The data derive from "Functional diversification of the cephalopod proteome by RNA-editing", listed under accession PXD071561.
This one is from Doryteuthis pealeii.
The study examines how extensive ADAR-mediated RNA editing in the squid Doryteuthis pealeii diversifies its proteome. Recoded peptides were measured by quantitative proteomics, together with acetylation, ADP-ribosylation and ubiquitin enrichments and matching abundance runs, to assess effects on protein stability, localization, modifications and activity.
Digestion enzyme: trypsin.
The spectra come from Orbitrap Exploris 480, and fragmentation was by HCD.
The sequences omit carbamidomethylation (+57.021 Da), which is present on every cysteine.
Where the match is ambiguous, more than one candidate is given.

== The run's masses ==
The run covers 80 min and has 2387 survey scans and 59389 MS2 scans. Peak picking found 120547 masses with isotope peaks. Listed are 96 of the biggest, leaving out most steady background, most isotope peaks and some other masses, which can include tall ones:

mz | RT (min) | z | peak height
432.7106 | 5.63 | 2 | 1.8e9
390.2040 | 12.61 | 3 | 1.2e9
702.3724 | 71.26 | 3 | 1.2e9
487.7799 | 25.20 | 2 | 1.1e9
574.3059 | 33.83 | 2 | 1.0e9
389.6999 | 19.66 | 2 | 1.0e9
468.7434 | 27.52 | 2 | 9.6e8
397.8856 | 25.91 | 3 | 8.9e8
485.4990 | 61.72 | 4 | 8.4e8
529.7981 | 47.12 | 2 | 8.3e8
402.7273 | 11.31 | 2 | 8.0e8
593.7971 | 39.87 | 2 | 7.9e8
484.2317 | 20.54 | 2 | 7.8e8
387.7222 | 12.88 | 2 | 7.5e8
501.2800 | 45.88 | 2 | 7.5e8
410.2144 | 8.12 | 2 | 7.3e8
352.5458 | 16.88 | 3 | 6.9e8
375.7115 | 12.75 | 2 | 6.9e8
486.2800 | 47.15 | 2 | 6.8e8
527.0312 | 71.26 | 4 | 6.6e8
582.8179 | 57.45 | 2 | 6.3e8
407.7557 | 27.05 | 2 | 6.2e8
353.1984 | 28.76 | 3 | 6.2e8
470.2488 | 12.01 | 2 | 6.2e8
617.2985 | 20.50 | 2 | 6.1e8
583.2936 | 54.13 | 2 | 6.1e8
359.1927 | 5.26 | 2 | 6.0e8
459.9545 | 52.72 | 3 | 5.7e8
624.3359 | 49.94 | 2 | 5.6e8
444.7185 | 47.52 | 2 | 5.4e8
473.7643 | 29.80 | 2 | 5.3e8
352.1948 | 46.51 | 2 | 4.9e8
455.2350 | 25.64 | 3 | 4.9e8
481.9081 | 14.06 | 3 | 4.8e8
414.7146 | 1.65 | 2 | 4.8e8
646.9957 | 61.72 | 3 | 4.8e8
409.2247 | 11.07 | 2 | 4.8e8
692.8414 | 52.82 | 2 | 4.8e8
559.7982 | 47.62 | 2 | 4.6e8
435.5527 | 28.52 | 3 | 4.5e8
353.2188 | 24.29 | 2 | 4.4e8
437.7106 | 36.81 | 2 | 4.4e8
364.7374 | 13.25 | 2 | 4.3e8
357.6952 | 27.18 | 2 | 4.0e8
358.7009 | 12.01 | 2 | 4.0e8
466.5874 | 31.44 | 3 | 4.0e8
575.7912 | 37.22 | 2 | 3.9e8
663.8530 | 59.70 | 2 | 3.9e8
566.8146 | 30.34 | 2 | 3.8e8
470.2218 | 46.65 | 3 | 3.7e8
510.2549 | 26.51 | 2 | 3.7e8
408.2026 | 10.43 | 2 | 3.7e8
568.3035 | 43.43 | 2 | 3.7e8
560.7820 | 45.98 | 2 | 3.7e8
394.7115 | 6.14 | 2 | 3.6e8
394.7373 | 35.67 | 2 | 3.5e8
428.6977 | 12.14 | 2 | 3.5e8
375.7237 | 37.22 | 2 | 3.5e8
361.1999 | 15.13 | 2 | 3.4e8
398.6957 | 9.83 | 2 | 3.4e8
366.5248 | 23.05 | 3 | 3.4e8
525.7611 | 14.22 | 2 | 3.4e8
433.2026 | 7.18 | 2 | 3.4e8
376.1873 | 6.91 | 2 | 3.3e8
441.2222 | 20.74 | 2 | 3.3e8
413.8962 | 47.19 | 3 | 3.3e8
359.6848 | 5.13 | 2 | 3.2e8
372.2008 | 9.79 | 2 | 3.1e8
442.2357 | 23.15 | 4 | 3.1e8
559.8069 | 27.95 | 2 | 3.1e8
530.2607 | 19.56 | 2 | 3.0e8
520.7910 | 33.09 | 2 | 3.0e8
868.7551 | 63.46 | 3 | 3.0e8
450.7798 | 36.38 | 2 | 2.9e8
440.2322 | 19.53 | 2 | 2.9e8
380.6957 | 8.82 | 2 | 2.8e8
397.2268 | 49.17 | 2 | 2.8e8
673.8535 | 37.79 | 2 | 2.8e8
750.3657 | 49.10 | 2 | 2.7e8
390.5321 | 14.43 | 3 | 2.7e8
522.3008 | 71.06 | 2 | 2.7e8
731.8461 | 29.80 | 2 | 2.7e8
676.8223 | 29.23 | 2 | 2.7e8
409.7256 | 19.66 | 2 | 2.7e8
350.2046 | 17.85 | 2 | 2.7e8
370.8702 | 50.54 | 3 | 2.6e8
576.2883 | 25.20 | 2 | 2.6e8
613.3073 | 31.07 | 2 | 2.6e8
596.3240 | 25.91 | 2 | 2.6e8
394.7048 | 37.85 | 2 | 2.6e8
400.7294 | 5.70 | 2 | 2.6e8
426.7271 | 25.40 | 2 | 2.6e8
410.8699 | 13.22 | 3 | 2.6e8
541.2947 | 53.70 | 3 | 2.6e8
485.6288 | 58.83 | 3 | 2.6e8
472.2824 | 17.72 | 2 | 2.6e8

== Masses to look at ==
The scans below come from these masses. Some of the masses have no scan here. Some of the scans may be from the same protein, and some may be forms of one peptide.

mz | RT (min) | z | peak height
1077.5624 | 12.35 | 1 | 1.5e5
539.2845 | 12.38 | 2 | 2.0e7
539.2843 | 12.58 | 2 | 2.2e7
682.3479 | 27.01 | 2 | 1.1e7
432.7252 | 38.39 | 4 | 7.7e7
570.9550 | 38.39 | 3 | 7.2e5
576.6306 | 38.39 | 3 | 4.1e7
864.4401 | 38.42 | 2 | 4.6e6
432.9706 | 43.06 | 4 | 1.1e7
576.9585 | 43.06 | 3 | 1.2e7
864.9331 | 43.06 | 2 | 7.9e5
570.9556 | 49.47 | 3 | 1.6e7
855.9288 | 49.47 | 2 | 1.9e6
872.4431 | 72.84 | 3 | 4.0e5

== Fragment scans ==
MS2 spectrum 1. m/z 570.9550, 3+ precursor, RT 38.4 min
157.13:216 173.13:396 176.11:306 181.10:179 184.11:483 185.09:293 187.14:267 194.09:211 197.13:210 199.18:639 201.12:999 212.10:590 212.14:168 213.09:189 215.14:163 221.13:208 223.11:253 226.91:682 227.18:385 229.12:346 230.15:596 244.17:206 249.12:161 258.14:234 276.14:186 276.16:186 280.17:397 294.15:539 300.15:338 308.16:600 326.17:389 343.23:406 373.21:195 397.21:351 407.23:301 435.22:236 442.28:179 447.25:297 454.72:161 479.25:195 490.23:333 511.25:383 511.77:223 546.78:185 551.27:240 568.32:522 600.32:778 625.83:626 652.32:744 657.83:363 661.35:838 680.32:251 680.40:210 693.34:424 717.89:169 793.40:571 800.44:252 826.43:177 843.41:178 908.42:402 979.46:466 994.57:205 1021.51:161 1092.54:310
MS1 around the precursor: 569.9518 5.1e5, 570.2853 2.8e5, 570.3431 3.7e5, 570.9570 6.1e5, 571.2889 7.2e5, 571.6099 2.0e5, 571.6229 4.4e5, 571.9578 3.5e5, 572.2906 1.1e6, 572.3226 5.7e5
Suggested sequence: [-17.0265]-QTLADIEARHADIM[+15.9949]K 0.99
Protein: Syntaxin (O46345, Doryteuthis pealeii)
Annotated peaks: a2 at 185.09; b2 at 213.09; y2-CH4SO at 230.15; y2-H2O at 276.14; y2 at 294.15; int(LAD) at 300.15; b3-H2O at 308.16; b3 at 326.17; y3-CH4SO at 343.23; b4 at 397.21; y3 at 407.23; y7-NH3^2+ at 435.22; y8-CH4SO^2+ at 447.25; y8^2+ at 479.25; b10-NH3^2+ at 551.27; y10-CH4SO^2+ at 568.32; y10^2+ at 600.32; y11-CH4SO^2+ at 625.83; y11^2+ at 657.83; y12-CH4SO^2+ at 661.35; y12^2+ at 693.34

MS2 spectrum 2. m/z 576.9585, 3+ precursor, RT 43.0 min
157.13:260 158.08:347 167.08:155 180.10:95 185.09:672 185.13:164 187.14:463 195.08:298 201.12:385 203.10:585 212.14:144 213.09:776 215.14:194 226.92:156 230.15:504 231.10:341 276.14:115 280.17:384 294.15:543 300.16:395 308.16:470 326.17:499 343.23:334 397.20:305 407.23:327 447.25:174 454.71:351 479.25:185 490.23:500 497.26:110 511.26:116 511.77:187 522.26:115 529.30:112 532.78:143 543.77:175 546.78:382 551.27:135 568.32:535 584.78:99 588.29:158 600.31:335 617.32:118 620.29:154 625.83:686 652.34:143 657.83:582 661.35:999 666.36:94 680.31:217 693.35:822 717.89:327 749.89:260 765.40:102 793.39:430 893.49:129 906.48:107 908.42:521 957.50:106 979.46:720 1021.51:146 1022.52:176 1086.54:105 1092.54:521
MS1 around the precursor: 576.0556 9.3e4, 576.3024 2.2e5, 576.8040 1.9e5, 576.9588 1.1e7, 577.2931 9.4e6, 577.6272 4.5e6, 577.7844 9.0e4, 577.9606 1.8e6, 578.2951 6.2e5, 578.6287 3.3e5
Relative to scan 1, the neutral mass is about 18.01 Da heavier. Recurring here: scan 1's y2, y3, y8^2+, y10^2+, y11^2+ and y12^2+. Shifted by that mass: scan 1's b2 to 231.10.
Suggested sequence: Q[+0.9840]TLADIEARHADIM[+15.9949]K 0.90
Protein: Syntaxin (O46345, Doryteuthis pealeii)
Annotated peaks: a2 at 203.10; b2-H2O at 213.09; y2-CH4SO at 230.15; b2 at 231.10; y2-H2O at 276.14; y2 at 294.15; int(LAD) at 300.16; b3-H2O at 326.17; y3-CH4SO at 343.23; y3 at 407.23; y8-CH4SO^2+ at 447.25; y8^2+ at 479.25; y9-CH4SO^2+ at 511.77; y4 at 522.26; y5-CH4SO at 529.30; y9^2+ at 543.77; y10-CH4SO^2+ at 568.32; y10^2+ at 600.31; y11-CH4SO^2+ at 625.83; y11^2+ at 657.83; y12-CH4SO^2+ at 661.35; y6-CH4SO at 666.36; y12^2+ at 693.35; y13-CH4SO^2+ at 717.89; y13^2+ at 749.89; y8-CH4SO at 893.49; y8 at 957.50; y9 at 1086.54

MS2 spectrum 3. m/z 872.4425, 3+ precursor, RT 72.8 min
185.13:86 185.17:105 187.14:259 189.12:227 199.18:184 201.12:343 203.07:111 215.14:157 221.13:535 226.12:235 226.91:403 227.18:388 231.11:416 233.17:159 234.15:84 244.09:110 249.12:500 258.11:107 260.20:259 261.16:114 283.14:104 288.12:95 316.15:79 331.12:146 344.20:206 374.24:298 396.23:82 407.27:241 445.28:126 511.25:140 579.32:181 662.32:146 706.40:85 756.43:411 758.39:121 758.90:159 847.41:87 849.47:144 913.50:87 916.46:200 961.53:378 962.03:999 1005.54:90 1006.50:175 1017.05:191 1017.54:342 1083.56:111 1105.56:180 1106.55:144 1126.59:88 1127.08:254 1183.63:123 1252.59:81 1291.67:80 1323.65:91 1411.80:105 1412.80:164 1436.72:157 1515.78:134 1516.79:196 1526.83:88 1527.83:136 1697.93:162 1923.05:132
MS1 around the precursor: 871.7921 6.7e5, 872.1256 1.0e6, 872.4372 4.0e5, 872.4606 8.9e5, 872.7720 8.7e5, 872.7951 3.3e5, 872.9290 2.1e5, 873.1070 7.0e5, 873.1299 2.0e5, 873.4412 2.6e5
Suggested sequence: TDLRFQSSAVM[+15.9949]ALQEASEAYLVGL 0.90
Annotated peaks: y2 at 189.12; b12^2+ at 662.32; b15^2+ at 847.41; b9 at 1006.50; b10 at 1105.56; b11 at 1252.59; b13 at 1436.72

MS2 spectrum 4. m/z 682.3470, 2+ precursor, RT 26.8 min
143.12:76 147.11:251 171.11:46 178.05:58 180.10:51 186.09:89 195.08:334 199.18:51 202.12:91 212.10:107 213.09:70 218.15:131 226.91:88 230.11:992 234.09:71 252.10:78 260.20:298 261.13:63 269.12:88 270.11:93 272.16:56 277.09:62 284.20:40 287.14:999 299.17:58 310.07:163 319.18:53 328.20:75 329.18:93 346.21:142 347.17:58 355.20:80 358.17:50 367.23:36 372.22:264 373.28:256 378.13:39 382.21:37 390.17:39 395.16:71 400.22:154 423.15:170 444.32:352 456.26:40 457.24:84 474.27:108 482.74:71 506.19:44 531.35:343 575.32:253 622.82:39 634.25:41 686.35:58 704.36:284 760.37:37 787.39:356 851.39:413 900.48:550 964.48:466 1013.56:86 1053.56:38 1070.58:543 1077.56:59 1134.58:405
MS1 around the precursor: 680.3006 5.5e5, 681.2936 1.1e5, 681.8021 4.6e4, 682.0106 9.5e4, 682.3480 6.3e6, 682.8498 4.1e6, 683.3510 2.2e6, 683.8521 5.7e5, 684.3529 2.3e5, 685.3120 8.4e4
Suggested sequence: TQGIIM[+15.9949]ETQQAK 0.99
Protein: Syntaxin (O46345, Doryteuthis pealeii)
Annotated peaks: int(GI-CO) at 143.12; y1 at 147.11; int(GI) at 171.11; int(QG) at 186.09; a2 at 202.12; b2-H2O at 212.10; b2-NH3 at 213.09; y2 at 218.15; b2 at 230.11; int(IM[+15.9949]) at 261.13; b3-H2O at 269.12; b3-NH3 at 270.11; int(M[+15.9949]E) at 277.09; int(GII) at 284.20; b3 at 287.14; int(QGI) at 299.17; y3-H2O at 328.20; y3-NH3 at 329.18; y3 at 346.21; int(TQQ) at 358.17; a4 at 372.22; int(M[+15.9949]ET) at 378.13; b4-H2O at 382.21; int(IM[+15.9949]E) at 390.17; b4 at 400.22; y4-H2O at 456.26; y4-NH3 at 457.24; y4 at 474.27; y8^2+ at 482.74; int(M[+15.9949]ETQ) at 506.19; y5 at 575.32; y11-H2O^2+ at 622.82; y6-H2O at 686.35; y6 at 704.36; y7-CH4SO at 787.39; y7 at 851.39; y8-CH4SO at 900.48; y8 at 964.48; y9-CH4SO at 1013.56; y10-CH4SO at 1070.58; y9 at 1077.56; y10 at 1134.58

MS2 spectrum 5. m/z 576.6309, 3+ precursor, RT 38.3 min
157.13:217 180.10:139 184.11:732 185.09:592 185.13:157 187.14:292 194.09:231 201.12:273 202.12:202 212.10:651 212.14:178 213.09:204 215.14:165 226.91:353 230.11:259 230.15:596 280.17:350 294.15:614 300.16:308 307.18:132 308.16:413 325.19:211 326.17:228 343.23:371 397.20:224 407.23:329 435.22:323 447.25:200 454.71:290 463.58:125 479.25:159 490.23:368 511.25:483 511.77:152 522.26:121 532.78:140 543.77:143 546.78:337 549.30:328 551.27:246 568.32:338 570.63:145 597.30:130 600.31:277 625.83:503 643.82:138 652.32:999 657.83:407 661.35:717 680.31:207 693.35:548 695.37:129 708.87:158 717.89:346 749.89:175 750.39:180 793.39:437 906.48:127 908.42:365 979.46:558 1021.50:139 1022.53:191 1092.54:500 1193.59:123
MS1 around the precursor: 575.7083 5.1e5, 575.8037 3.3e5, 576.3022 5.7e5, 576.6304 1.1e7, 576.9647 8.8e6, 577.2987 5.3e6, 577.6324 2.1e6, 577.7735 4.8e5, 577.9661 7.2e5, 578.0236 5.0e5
Compared with scan 2, this peptide measures about 0.98 Da lighter. The peaks in common include scan 2's y3, y4, y8^2+, y9^2+, y10^2+, y11^2+, y12^2+ and y13^2+. Moved by the same mass: scan 2's b2 to 230.11.
Suggested sequence: QTLADIEARHADIM[+15.9949]K 0.99
Protein: Syntaxin (O46345, Doryteuthis pealeii)
Annotated peaks: a2 at 202.12; b2-H2O at 212.10; b2-NH3 at 213.09; b2 at 230.11; y2-CH4SO at 230.15; y2 at 294.15; int(LAD) at 300.16; b3-H2O at 325.19; b3-NH3 at 326.17; y3-CH4SO at 343.23; y3 at 407.23; y7-NH3^2+ at 435.22; y8-CH4SO^2+ at 447.25; y8^2+ at 479.25; b5-H2O at 511.25; y9-CH4SO^2+ at 511.77; y4 at 522.26; y9^2+ at 543.77; y10-CH4SO^2+ at 568.32; prec-H2O^3+ at 570.63; y10^2+ at 600.31; y11-CH4SO^2+ at 625.83; b12-H2O^2+ at 652.32; y11^2+ at 657.83; y12-CH4SO^2+ at 661.35; y12^2+ at 693.35; y13-CH4SO^2+ at 717.89; y13^2+ at 749.89; y13^2+ M+1 at 750.39; y9-CH4SO at 1022.53

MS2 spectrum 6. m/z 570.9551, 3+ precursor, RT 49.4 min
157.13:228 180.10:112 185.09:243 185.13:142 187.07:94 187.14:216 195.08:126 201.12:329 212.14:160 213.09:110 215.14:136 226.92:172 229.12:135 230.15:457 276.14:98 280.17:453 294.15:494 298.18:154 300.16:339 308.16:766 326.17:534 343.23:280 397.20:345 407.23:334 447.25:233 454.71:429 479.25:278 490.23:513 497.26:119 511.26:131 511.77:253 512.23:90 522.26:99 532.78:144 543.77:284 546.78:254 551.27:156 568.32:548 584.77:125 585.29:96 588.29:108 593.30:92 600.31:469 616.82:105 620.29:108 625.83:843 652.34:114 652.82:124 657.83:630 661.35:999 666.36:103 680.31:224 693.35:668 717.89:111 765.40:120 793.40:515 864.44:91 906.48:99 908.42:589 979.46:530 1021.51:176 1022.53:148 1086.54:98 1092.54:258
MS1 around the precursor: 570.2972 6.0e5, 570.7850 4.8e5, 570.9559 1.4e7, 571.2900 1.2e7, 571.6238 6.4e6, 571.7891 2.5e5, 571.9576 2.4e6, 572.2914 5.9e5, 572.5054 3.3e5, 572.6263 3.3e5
Same precursor as scan 1, but 11 min later. Shared peaks include that scan's b3, b4, y2, y3, y8^2+, y10^2+, y11^2+ and y12^2+.
Suggested sequence: [-17.0265]-QTLADIEARHADIM[+15.9949]K 0.99
Protein: Syntaxin (O46345, Doryteuthis pealeii)
Annotated peaks: a2 at 185.09; b2-H2O at 195.08; b2 at 213.09; y2-CH4SO at 230.15; y2-H2O at 276.14; y2 at 294.15; a3 at 298.18; int(LAD) at 300.16; b3-H2O at 308.16; b3 at 326.17; y3-CH4SO at 343.23; b4 at 397.20; y3 at 407.23; y8-CH4SO^2+ at 447.25; y8^2+ at 479.25; y9-CH4SO^2+ at 511.77; b5 at 512.23; y4 at 522.26; y9^2+ at 543.77; b10-NH3^2+ at 551.27; y10-CH4SO^2+ at 568.32; y5 at 593.30; y10^2+ at 600.31; y11-CH4SO^2+ at 625.83; b12^2+ at 652.82; y11^2+ at 657.83; y12-CH4SO^2+ at 661.35; y6-CH4SO at 666.36; y12^2+ at 693.35; y9 at 1086.54

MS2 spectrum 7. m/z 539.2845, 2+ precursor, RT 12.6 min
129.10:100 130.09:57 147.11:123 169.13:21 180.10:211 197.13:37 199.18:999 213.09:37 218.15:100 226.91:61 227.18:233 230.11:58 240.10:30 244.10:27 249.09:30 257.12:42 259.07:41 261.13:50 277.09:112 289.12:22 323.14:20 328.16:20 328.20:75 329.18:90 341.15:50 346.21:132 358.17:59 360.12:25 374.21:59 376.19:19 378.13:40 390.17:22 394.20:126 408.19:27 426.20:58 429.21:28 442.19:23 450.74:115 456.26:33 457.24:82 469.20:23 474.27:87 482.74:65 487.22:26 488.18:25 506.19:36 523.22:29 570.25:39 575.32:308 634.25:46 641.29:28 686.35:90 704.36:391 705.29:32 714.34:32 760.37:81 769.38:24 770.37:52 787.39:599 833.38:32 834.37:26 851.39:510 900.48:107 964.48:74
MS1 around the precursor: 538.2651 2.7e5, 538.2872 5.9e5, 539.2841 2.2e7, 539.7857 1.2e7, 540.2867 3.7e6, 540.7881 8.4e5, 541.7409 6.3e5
Relative to scan 4, the neutral mass is about 286.12 Da lighter. The peaks in common include scan 4's y2, y3, y4, y5, y6, y7, y8 and y8^2+.
Suggested sequence: IIM[+15.9949]ETQQAK 0.99
Protein: Syntaxin (O46345, Doryteuthis pealeii)
Annotated peaks: y1-H2O at 129.10; y1-NH3 at 130.09; y1 at 147.11; a2 at 199.18; y2 at 218.15; b2 at 227.18; int(TQ) at 230.11; int(M[+15.9949]E-CO) at 249.09; int(QQ) at 257.12; int(M[+15.9949]E-H2O) at 259.07; int(IM[+15.9949]) at 261.13; int(M[+15.9949]E) at 277.09; int(QQA) at 328.16; y3-H2O at 328.20; y3-NH3 at 329.18; y3 at 346.21; int(TQQ) at 358.17; int(M[+15.9949]ET-H2O) at 360.12; b3 at 374.21; int(M[+15.9949]ET) at 378.13; int(IM[+15.9949]E) at 390.17; y7-CH4SO^2+ at 394.20; y7^2+ at 426.20; int(TQQA) at 429.21; y8-CH4SO^2+ at 450.74; y4-H2O at 456.26; y4-NH3 at 457.24; y4 at 474.27; y8^2+ at 482.74; int(ETQQ) at 487.22; int(M[+15.9949]ETQ) at 506.19; y5 at 575.32; y6-H2O at 686.35; y6 at 704.36; y7-CH4SO at 787.39; y7-H2O at 833.38; y7-NH3 at 834.37; y7 at 851.39; y8-CH4SO at 900.48; y8 at 964.48

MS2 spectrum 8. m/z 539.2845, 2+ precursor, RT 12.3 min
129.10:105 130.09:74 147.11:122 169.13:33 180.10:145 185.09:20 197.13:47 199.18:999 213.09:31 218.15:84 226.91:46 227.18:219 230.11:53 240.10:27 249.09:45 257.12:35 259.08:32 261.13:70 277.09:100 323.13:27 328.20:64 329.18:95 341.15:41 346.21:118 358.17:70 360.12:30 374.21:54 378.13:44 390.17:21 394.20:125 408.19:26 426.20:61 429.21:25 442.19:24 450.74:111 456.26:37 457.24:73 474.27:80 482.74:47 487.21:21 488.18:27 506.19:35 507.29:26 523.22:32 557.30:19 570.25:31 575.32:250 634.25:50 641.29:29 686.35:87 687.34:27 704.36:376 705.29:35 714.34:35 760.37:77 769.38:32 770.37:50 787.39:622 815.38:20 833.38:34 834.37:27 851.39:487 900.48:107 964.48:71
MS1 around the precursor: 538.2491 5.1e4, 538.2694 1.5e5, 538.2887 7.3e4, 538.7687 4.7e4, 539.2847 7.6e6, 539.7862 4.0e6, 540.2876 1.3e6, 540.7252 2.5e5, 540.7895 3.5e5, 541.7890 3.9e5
Same precursor as scan 7 and at about the same time. Recurring here: that scan's y3, y4, y5, y6, y7, y7^2+, y8 and y8^2+.
Suggested sequence: IIM[+15.9949]ETQQAK 0.99
Protein: Syntaxin (O46345, Doryteuthis pealeii)
Annotated peaks: y1-H2O at 129.10; y1-NH3 at 130.09; y1 at 147.11; a2 at 199.18; y2 at 218.15; b2 at 227.18; int(TQ) at 230.11; int(M[+15.9949]E-CO) at 249.09; int(QQ) at 257.12; int(M[+15.9949]E-H2O) at 259.08; int(IM[+15.9949]) at 261.13; int(M[+15.9949]E) at 277.09; y3-H2O at 328.20; y3-NH3 at 329.18; y3 at 346.21; int(TQQ) at 358.17; int(M[+15.9949]ET-H2O) at 360.12; b3 at 374.21; int(M[+15.9949]ET) at 378.13; int(IM[+15.9949]E) at 390.17; y7-CH4SO^2+ at 394.20; y7^2+ at 426.20; int(TQQA) at 429.21; y8-CH4SO^2+ at 450.74; y4-H2O at 456.26; y4-NH3 at 457.24; y4 at 474.27; y8^2+ at 482.74; int(ETQQ) at 487.21; int(M[+15.9949]ETQ) at 506.19; prec-CH4SO^2+ at 507.29; y5-H2O at 557.30; y5 at 575.32; y6-H2O at 686.35; y6 at 704.36; y7-CH4SO at 787.39; y7-H2O at 833.38; y7-NH3 at 834.37; y7 at 851.39; y8-CH4SO at 900.48; y8 at 964.48

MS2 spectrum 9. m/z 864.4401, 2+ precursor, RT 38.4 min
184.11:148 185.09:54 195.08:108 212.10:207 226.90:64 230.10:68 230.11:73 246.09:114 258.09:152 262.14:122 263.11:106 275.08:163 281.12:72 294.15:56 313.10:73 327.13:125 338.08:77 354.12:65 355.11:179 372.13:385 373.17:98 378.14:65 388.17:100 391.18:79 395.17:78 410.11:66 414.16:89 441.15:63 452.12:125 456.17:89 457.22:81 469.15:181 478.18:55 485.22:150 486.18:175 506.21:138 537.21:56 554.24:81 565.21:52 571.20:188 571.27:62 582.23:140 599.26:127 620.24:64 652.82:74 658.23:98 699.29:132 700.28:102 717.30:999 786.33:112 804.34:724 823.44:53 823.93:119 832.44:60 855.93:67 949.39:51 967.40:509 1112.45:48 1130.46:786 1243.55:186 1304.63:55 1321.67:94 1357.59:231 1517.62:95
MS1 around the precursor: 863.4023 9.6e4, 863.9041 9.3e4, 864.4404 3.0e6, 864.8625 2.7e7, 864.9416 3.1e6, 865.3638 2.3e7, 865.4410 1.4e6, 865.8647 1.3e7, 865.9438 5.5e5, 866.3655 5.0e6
Suggested sequence: QTLADIEARHADIM[+15.9949]K 0.60
Protein: Syntaxin (O46345, Doryteuthis pealeii), if the peptide is right
Annotated peaks: b2-H2O at 212.10; b2 at 230.11; y2 at 294.15; b12-NH3^2+ at 652.82; prec-CH4SO^2+ at 832.44; prec-NH3^2+ at 855.93; b12-NH3 at 1304.63; b12 at 1321.67
Probably co-isolated: NPCNIYYSPNDEDK/2 at m/z 864.86, with y2 at 262.14; b3 at 372.13; y3 at 391.18; b4 at 486.18; y4 at 506.21; b5 at 599.26; y6 at 717.30; y7 at 804.34; y8 at 967.40; y9 at 1130.46; y10 at 1243.55; y11 at 1357.59; y12 at 1517.62

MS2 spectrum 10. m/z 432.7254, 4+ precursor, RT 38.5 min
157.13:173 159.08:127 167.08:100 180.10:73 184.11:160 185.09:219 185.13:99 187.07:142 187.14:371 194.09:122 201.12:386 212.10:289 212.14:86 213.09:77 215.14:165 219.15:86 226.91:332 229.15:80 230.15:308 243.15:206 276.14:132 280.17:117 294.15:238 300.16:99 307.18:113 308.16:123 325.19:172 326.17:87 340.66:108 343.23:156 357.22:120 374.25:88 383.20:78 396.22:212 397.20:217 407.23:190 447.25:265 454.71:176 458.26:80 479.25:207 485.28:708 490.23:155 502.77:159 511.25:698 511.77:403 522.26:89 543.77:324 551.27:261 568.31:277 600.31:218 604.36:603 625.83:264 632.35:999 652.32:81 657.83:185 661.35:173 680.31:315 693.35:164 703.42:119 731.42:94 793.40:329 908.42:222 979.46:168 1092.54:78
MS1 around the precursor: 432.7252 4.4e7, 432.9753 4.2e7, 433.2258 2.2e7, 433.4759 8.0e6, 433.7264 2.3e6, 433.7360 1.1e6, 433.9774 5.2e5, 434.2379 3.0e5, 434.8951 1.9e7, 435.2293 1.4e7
The same neutral mass as scan 5, in a different charge state and at about the same time. Recurring here: scan 5's y2, y3, y4, y8^2+, y9^2+, y10^2+, y11^2+ and y12^2+.
Suggested sequence: QTLADIEARHADIM[+15.9949]K 0.99
Protein: Syntaxin (O46345, Doryteuthis pealeii)
Annotated peaks: b2-H2O at 212.10; b2-NH3 at 213.09; y2-CH4SO at 230.15; y2-H2O at 276.14; y2 at 294.15; int(LAD) at 300.16; b3-H2O at 325.19; b3-NH3 at 326.17; y3-CH4SO at 343.23; b4-H2O at 396.22; y3 at 407.23; y8-CH4SO^2+ at 447.25; y4-CH4SO at 458.26; y8^2+ at 479.25; b5-H2O at 511.25; y9-CH4SO^2+ at 511.77; y4 at 522.26; y9^2+ at 543.77; y10-CH4SO^2+ at 568.31; y10^2+ at 600.31; y11-CH4SO^2+ at 625.83; b12-H2O^2+ at 652.32; y11^2+ at 657.83; y12-CH4SO^2+ at 661.35; y12^2+ at 693.35

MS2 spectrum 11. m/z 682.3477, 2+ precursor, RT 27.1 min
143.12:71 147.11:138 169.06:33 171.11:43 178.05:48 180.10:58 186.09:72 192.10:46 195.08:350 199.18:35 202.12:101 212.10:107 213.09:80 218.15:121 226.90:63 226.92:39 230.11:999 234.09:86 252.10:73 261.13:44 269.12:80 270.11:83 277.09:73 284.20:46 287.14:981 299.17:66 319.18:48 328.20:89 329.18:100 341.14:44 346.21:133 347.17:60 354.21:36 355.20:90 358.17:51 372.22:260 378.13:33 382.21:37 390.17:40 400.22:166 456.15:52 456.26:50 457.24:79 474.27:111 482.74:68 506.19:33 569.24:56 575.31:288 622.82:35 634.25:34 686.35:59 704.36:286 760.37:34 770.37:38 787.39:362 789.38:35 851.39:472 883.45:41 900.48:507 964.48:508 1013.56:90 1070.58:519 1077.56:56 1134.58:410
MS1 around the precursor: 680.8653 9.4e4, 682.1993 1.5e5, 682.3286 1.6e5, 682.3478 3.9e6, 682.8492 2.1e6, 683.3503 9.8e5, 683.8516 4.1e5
The same precursor as scan 4 and at about the same time. The peaks in common include scan 4's y4, y5, y6, y7, y8, y8^2+, y9 and y10.
Suggested sequence: TQGIIM[+15.9949]ETQQAK 0.99
Protein: Syntaxin (O46345, Doryteuthis pealeii)
Annotated peaks: int(GI-CO) at 143.12; y1 at 147.11; int(GI) at 171.11; int(QG) at 186.09; a2 at 202.12; b2-H2O at 212.10; b2-NH3 at 213.09; y2 at 218.15; b2 at 230.11; int(IM[+15.9949]) at 261.13; b3-H2O at 269.12; b3-NH3 at 270.11; int(M[+15.9949]E) at 277.09; int(GII) at 284.20; b3 at 287.14; int(QGI) at 299.17; y3-H2O at 328.20; y3-NH3 at 329.18; y3 at 346.21; int(TQQ) at 358.17; a4 at 372.22; int(M[+15.9949]ET) at 378.13; b4-H2O at 382.21; int(IM[+15.9949]E) at 390.17; b4 at 400.22; y4-H2O at 456.26; y4-NH3 at 457.24; y4 at 474.27; y8^2+ at 482.74; int(M[+15.9949]ETQ) at 506.19; y5 at 575.31; y11-H2O^2+ at 622.82; y6-H2O at 686.35; y6 at 704.36; y7-CH4SO at 787.39; b7 at 789.38; y7 at 851.39; y8-CH4SO at 900.48; y8 at 964.48; y9-CH4SO at 1013.56; y10-CH4SO at 1070.58; y9 at 1077.56; y10 at 1134.58

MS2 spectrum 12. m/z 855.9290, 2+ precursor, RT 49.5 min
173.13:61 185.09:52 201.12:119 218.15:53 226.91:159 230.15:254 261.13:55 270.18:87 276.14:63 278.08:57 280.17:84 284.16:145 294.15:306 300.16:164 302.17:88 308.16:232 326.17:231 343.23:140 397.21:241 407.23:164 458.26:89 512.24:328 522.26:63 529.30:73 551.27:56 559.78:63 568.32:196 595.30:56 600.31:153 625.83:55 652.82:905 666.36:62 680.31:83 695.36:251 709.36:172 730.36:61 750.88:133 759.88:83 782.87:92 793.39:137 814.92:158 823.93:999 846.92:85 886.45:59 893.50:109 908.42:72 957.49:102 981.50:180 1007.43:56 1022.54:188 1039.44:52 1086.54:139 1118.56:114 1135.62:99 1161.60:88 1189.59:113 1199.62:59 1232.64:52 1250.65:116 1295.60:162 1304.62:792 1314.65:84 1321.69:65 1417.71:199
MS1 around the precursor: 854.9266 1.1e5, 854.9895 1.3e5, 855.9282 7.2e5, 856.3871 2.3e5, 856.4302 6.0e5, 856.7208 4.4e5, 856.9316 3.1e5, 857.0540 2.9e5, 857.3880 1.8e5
The same neutral mass as scan 6, in a different charge state and at about the same time. The peaks in common include that scan's b4, b5, b12^2+, y2, y3, y4, y9 and y10^2+.
Suggested sequence: [-17.0265]-QTLADIEARHADIM[+15.9949]K 0.99
Protein: Syntaxin (O46345, Doryteuthis pealeii)
Annotated peaks: a2 at 185.09; y2-CH4SO at 230.15; int(IM[+15.9949]) at 261.13; y2-H2O at 276.14; y2 at 294.15; int(LAD) at 300.16; b3-H2O at 308.16; b3 at 326.17; y3-CH4SO at 343.23; b4 at 397.21; y3 at 407.23; y4-CH4SO at 458.26; b5 at 512.24; y4 at 522.26; y5-CH4SO at 529.30; b10-NH3^2+ at 551.27; b10^2+ at 559.78; y10-CH4SO^2+ at 568.32; b11^2+ at 595.30; y10^2+ at 600.31; b12^2+ at 652.82; y6-CH4SO at 666.36; b13^2+ at 709.36; y6 at 730.36; b14^2+ at 782.87; prec-CH4SO^2+ at 823.93; prec-H2O^2+ at 846.92; y7 at 886.45; y8-CH4SO at 893.50; y8 at 957.49; b9 at 981.50; y9-CH4SO at 1022.54; y9 at 1086.54; b10 at 1118.56; y10-CH4SO at 1135.62; a11 at 1161.60; b11 at 1189.59; y10 at 1199.62; y11-CH4SO at 1250.65; b12 at 1304.62; y11 at 1314.65; y12-CH4SO at 1321.69; b13 at 1417.71

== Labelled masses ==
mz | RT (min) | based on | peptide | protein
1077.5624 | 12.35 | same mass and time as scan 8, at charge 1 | IIM[+15.9949]ETQQAK | Syntaxin (O46345)
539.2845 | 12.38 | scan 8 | IIM[+15.9949]ETQQAK | Syntaxin (O46345)
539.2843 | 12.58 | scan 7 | IIM[+15.9949]ETQQAK | Syntaxin (O46345)
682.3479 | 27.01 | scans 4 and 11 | TQGIIM[+15.9949]ETQQAK | Syntaxin (O46345)
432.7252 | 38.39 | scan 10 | QTLADIEARHADIM[+15.9949]K | Syntaxin (O46345)
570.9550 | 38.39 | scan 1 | [-17.0265]-QTLADIEARHADIM[+15.9949]K | Syntaxin (O46345)
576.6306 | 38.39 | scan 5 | QTLADIEARHADIM[+15.9949]K | Syntaxin (O46345)
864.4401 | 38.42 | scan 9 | QTLADIEARHADIM[+15.9949]K (uncertain) | Syntaxin (O46345), if the peptide is right
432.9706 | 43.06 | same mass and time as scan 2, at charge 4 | Q[+0.9840]TLADIEARHADIM[+15.9949]K | Syntaxin (O46345)
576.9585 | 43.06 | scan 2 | Q[+0.9840]TLADIEARHADIM[+15.9949]K | Syntaxin (O46345)
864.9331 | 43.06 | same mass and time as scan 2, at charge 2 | Q[+0.9840]TLADIEARHADIM[+15.9949]K | Syntaxin (O46345)
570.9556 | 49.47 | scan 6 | [-17.0265]-QTLADIEARHADIM[+15.9949]K | Syntaxin (O46345)
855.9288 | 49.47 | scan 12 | [-17.0265]-QTLADIEARHADIM[+15.9949]K | Syntaxin (O46345)
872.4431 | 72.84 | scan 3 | TDLRFQSSAVM[+15.9949]ALQEASEAYLVGL | -

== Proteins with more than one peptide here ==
- Scans 1, 2, 4, 5, 6, 7, 8, 10, 11 and 12: 3 peptides of Syntaxin (O46345, Doryteuthis pealeii). These scans cover residues 181-207 of its 292 residues. Scan 9 may belong here too.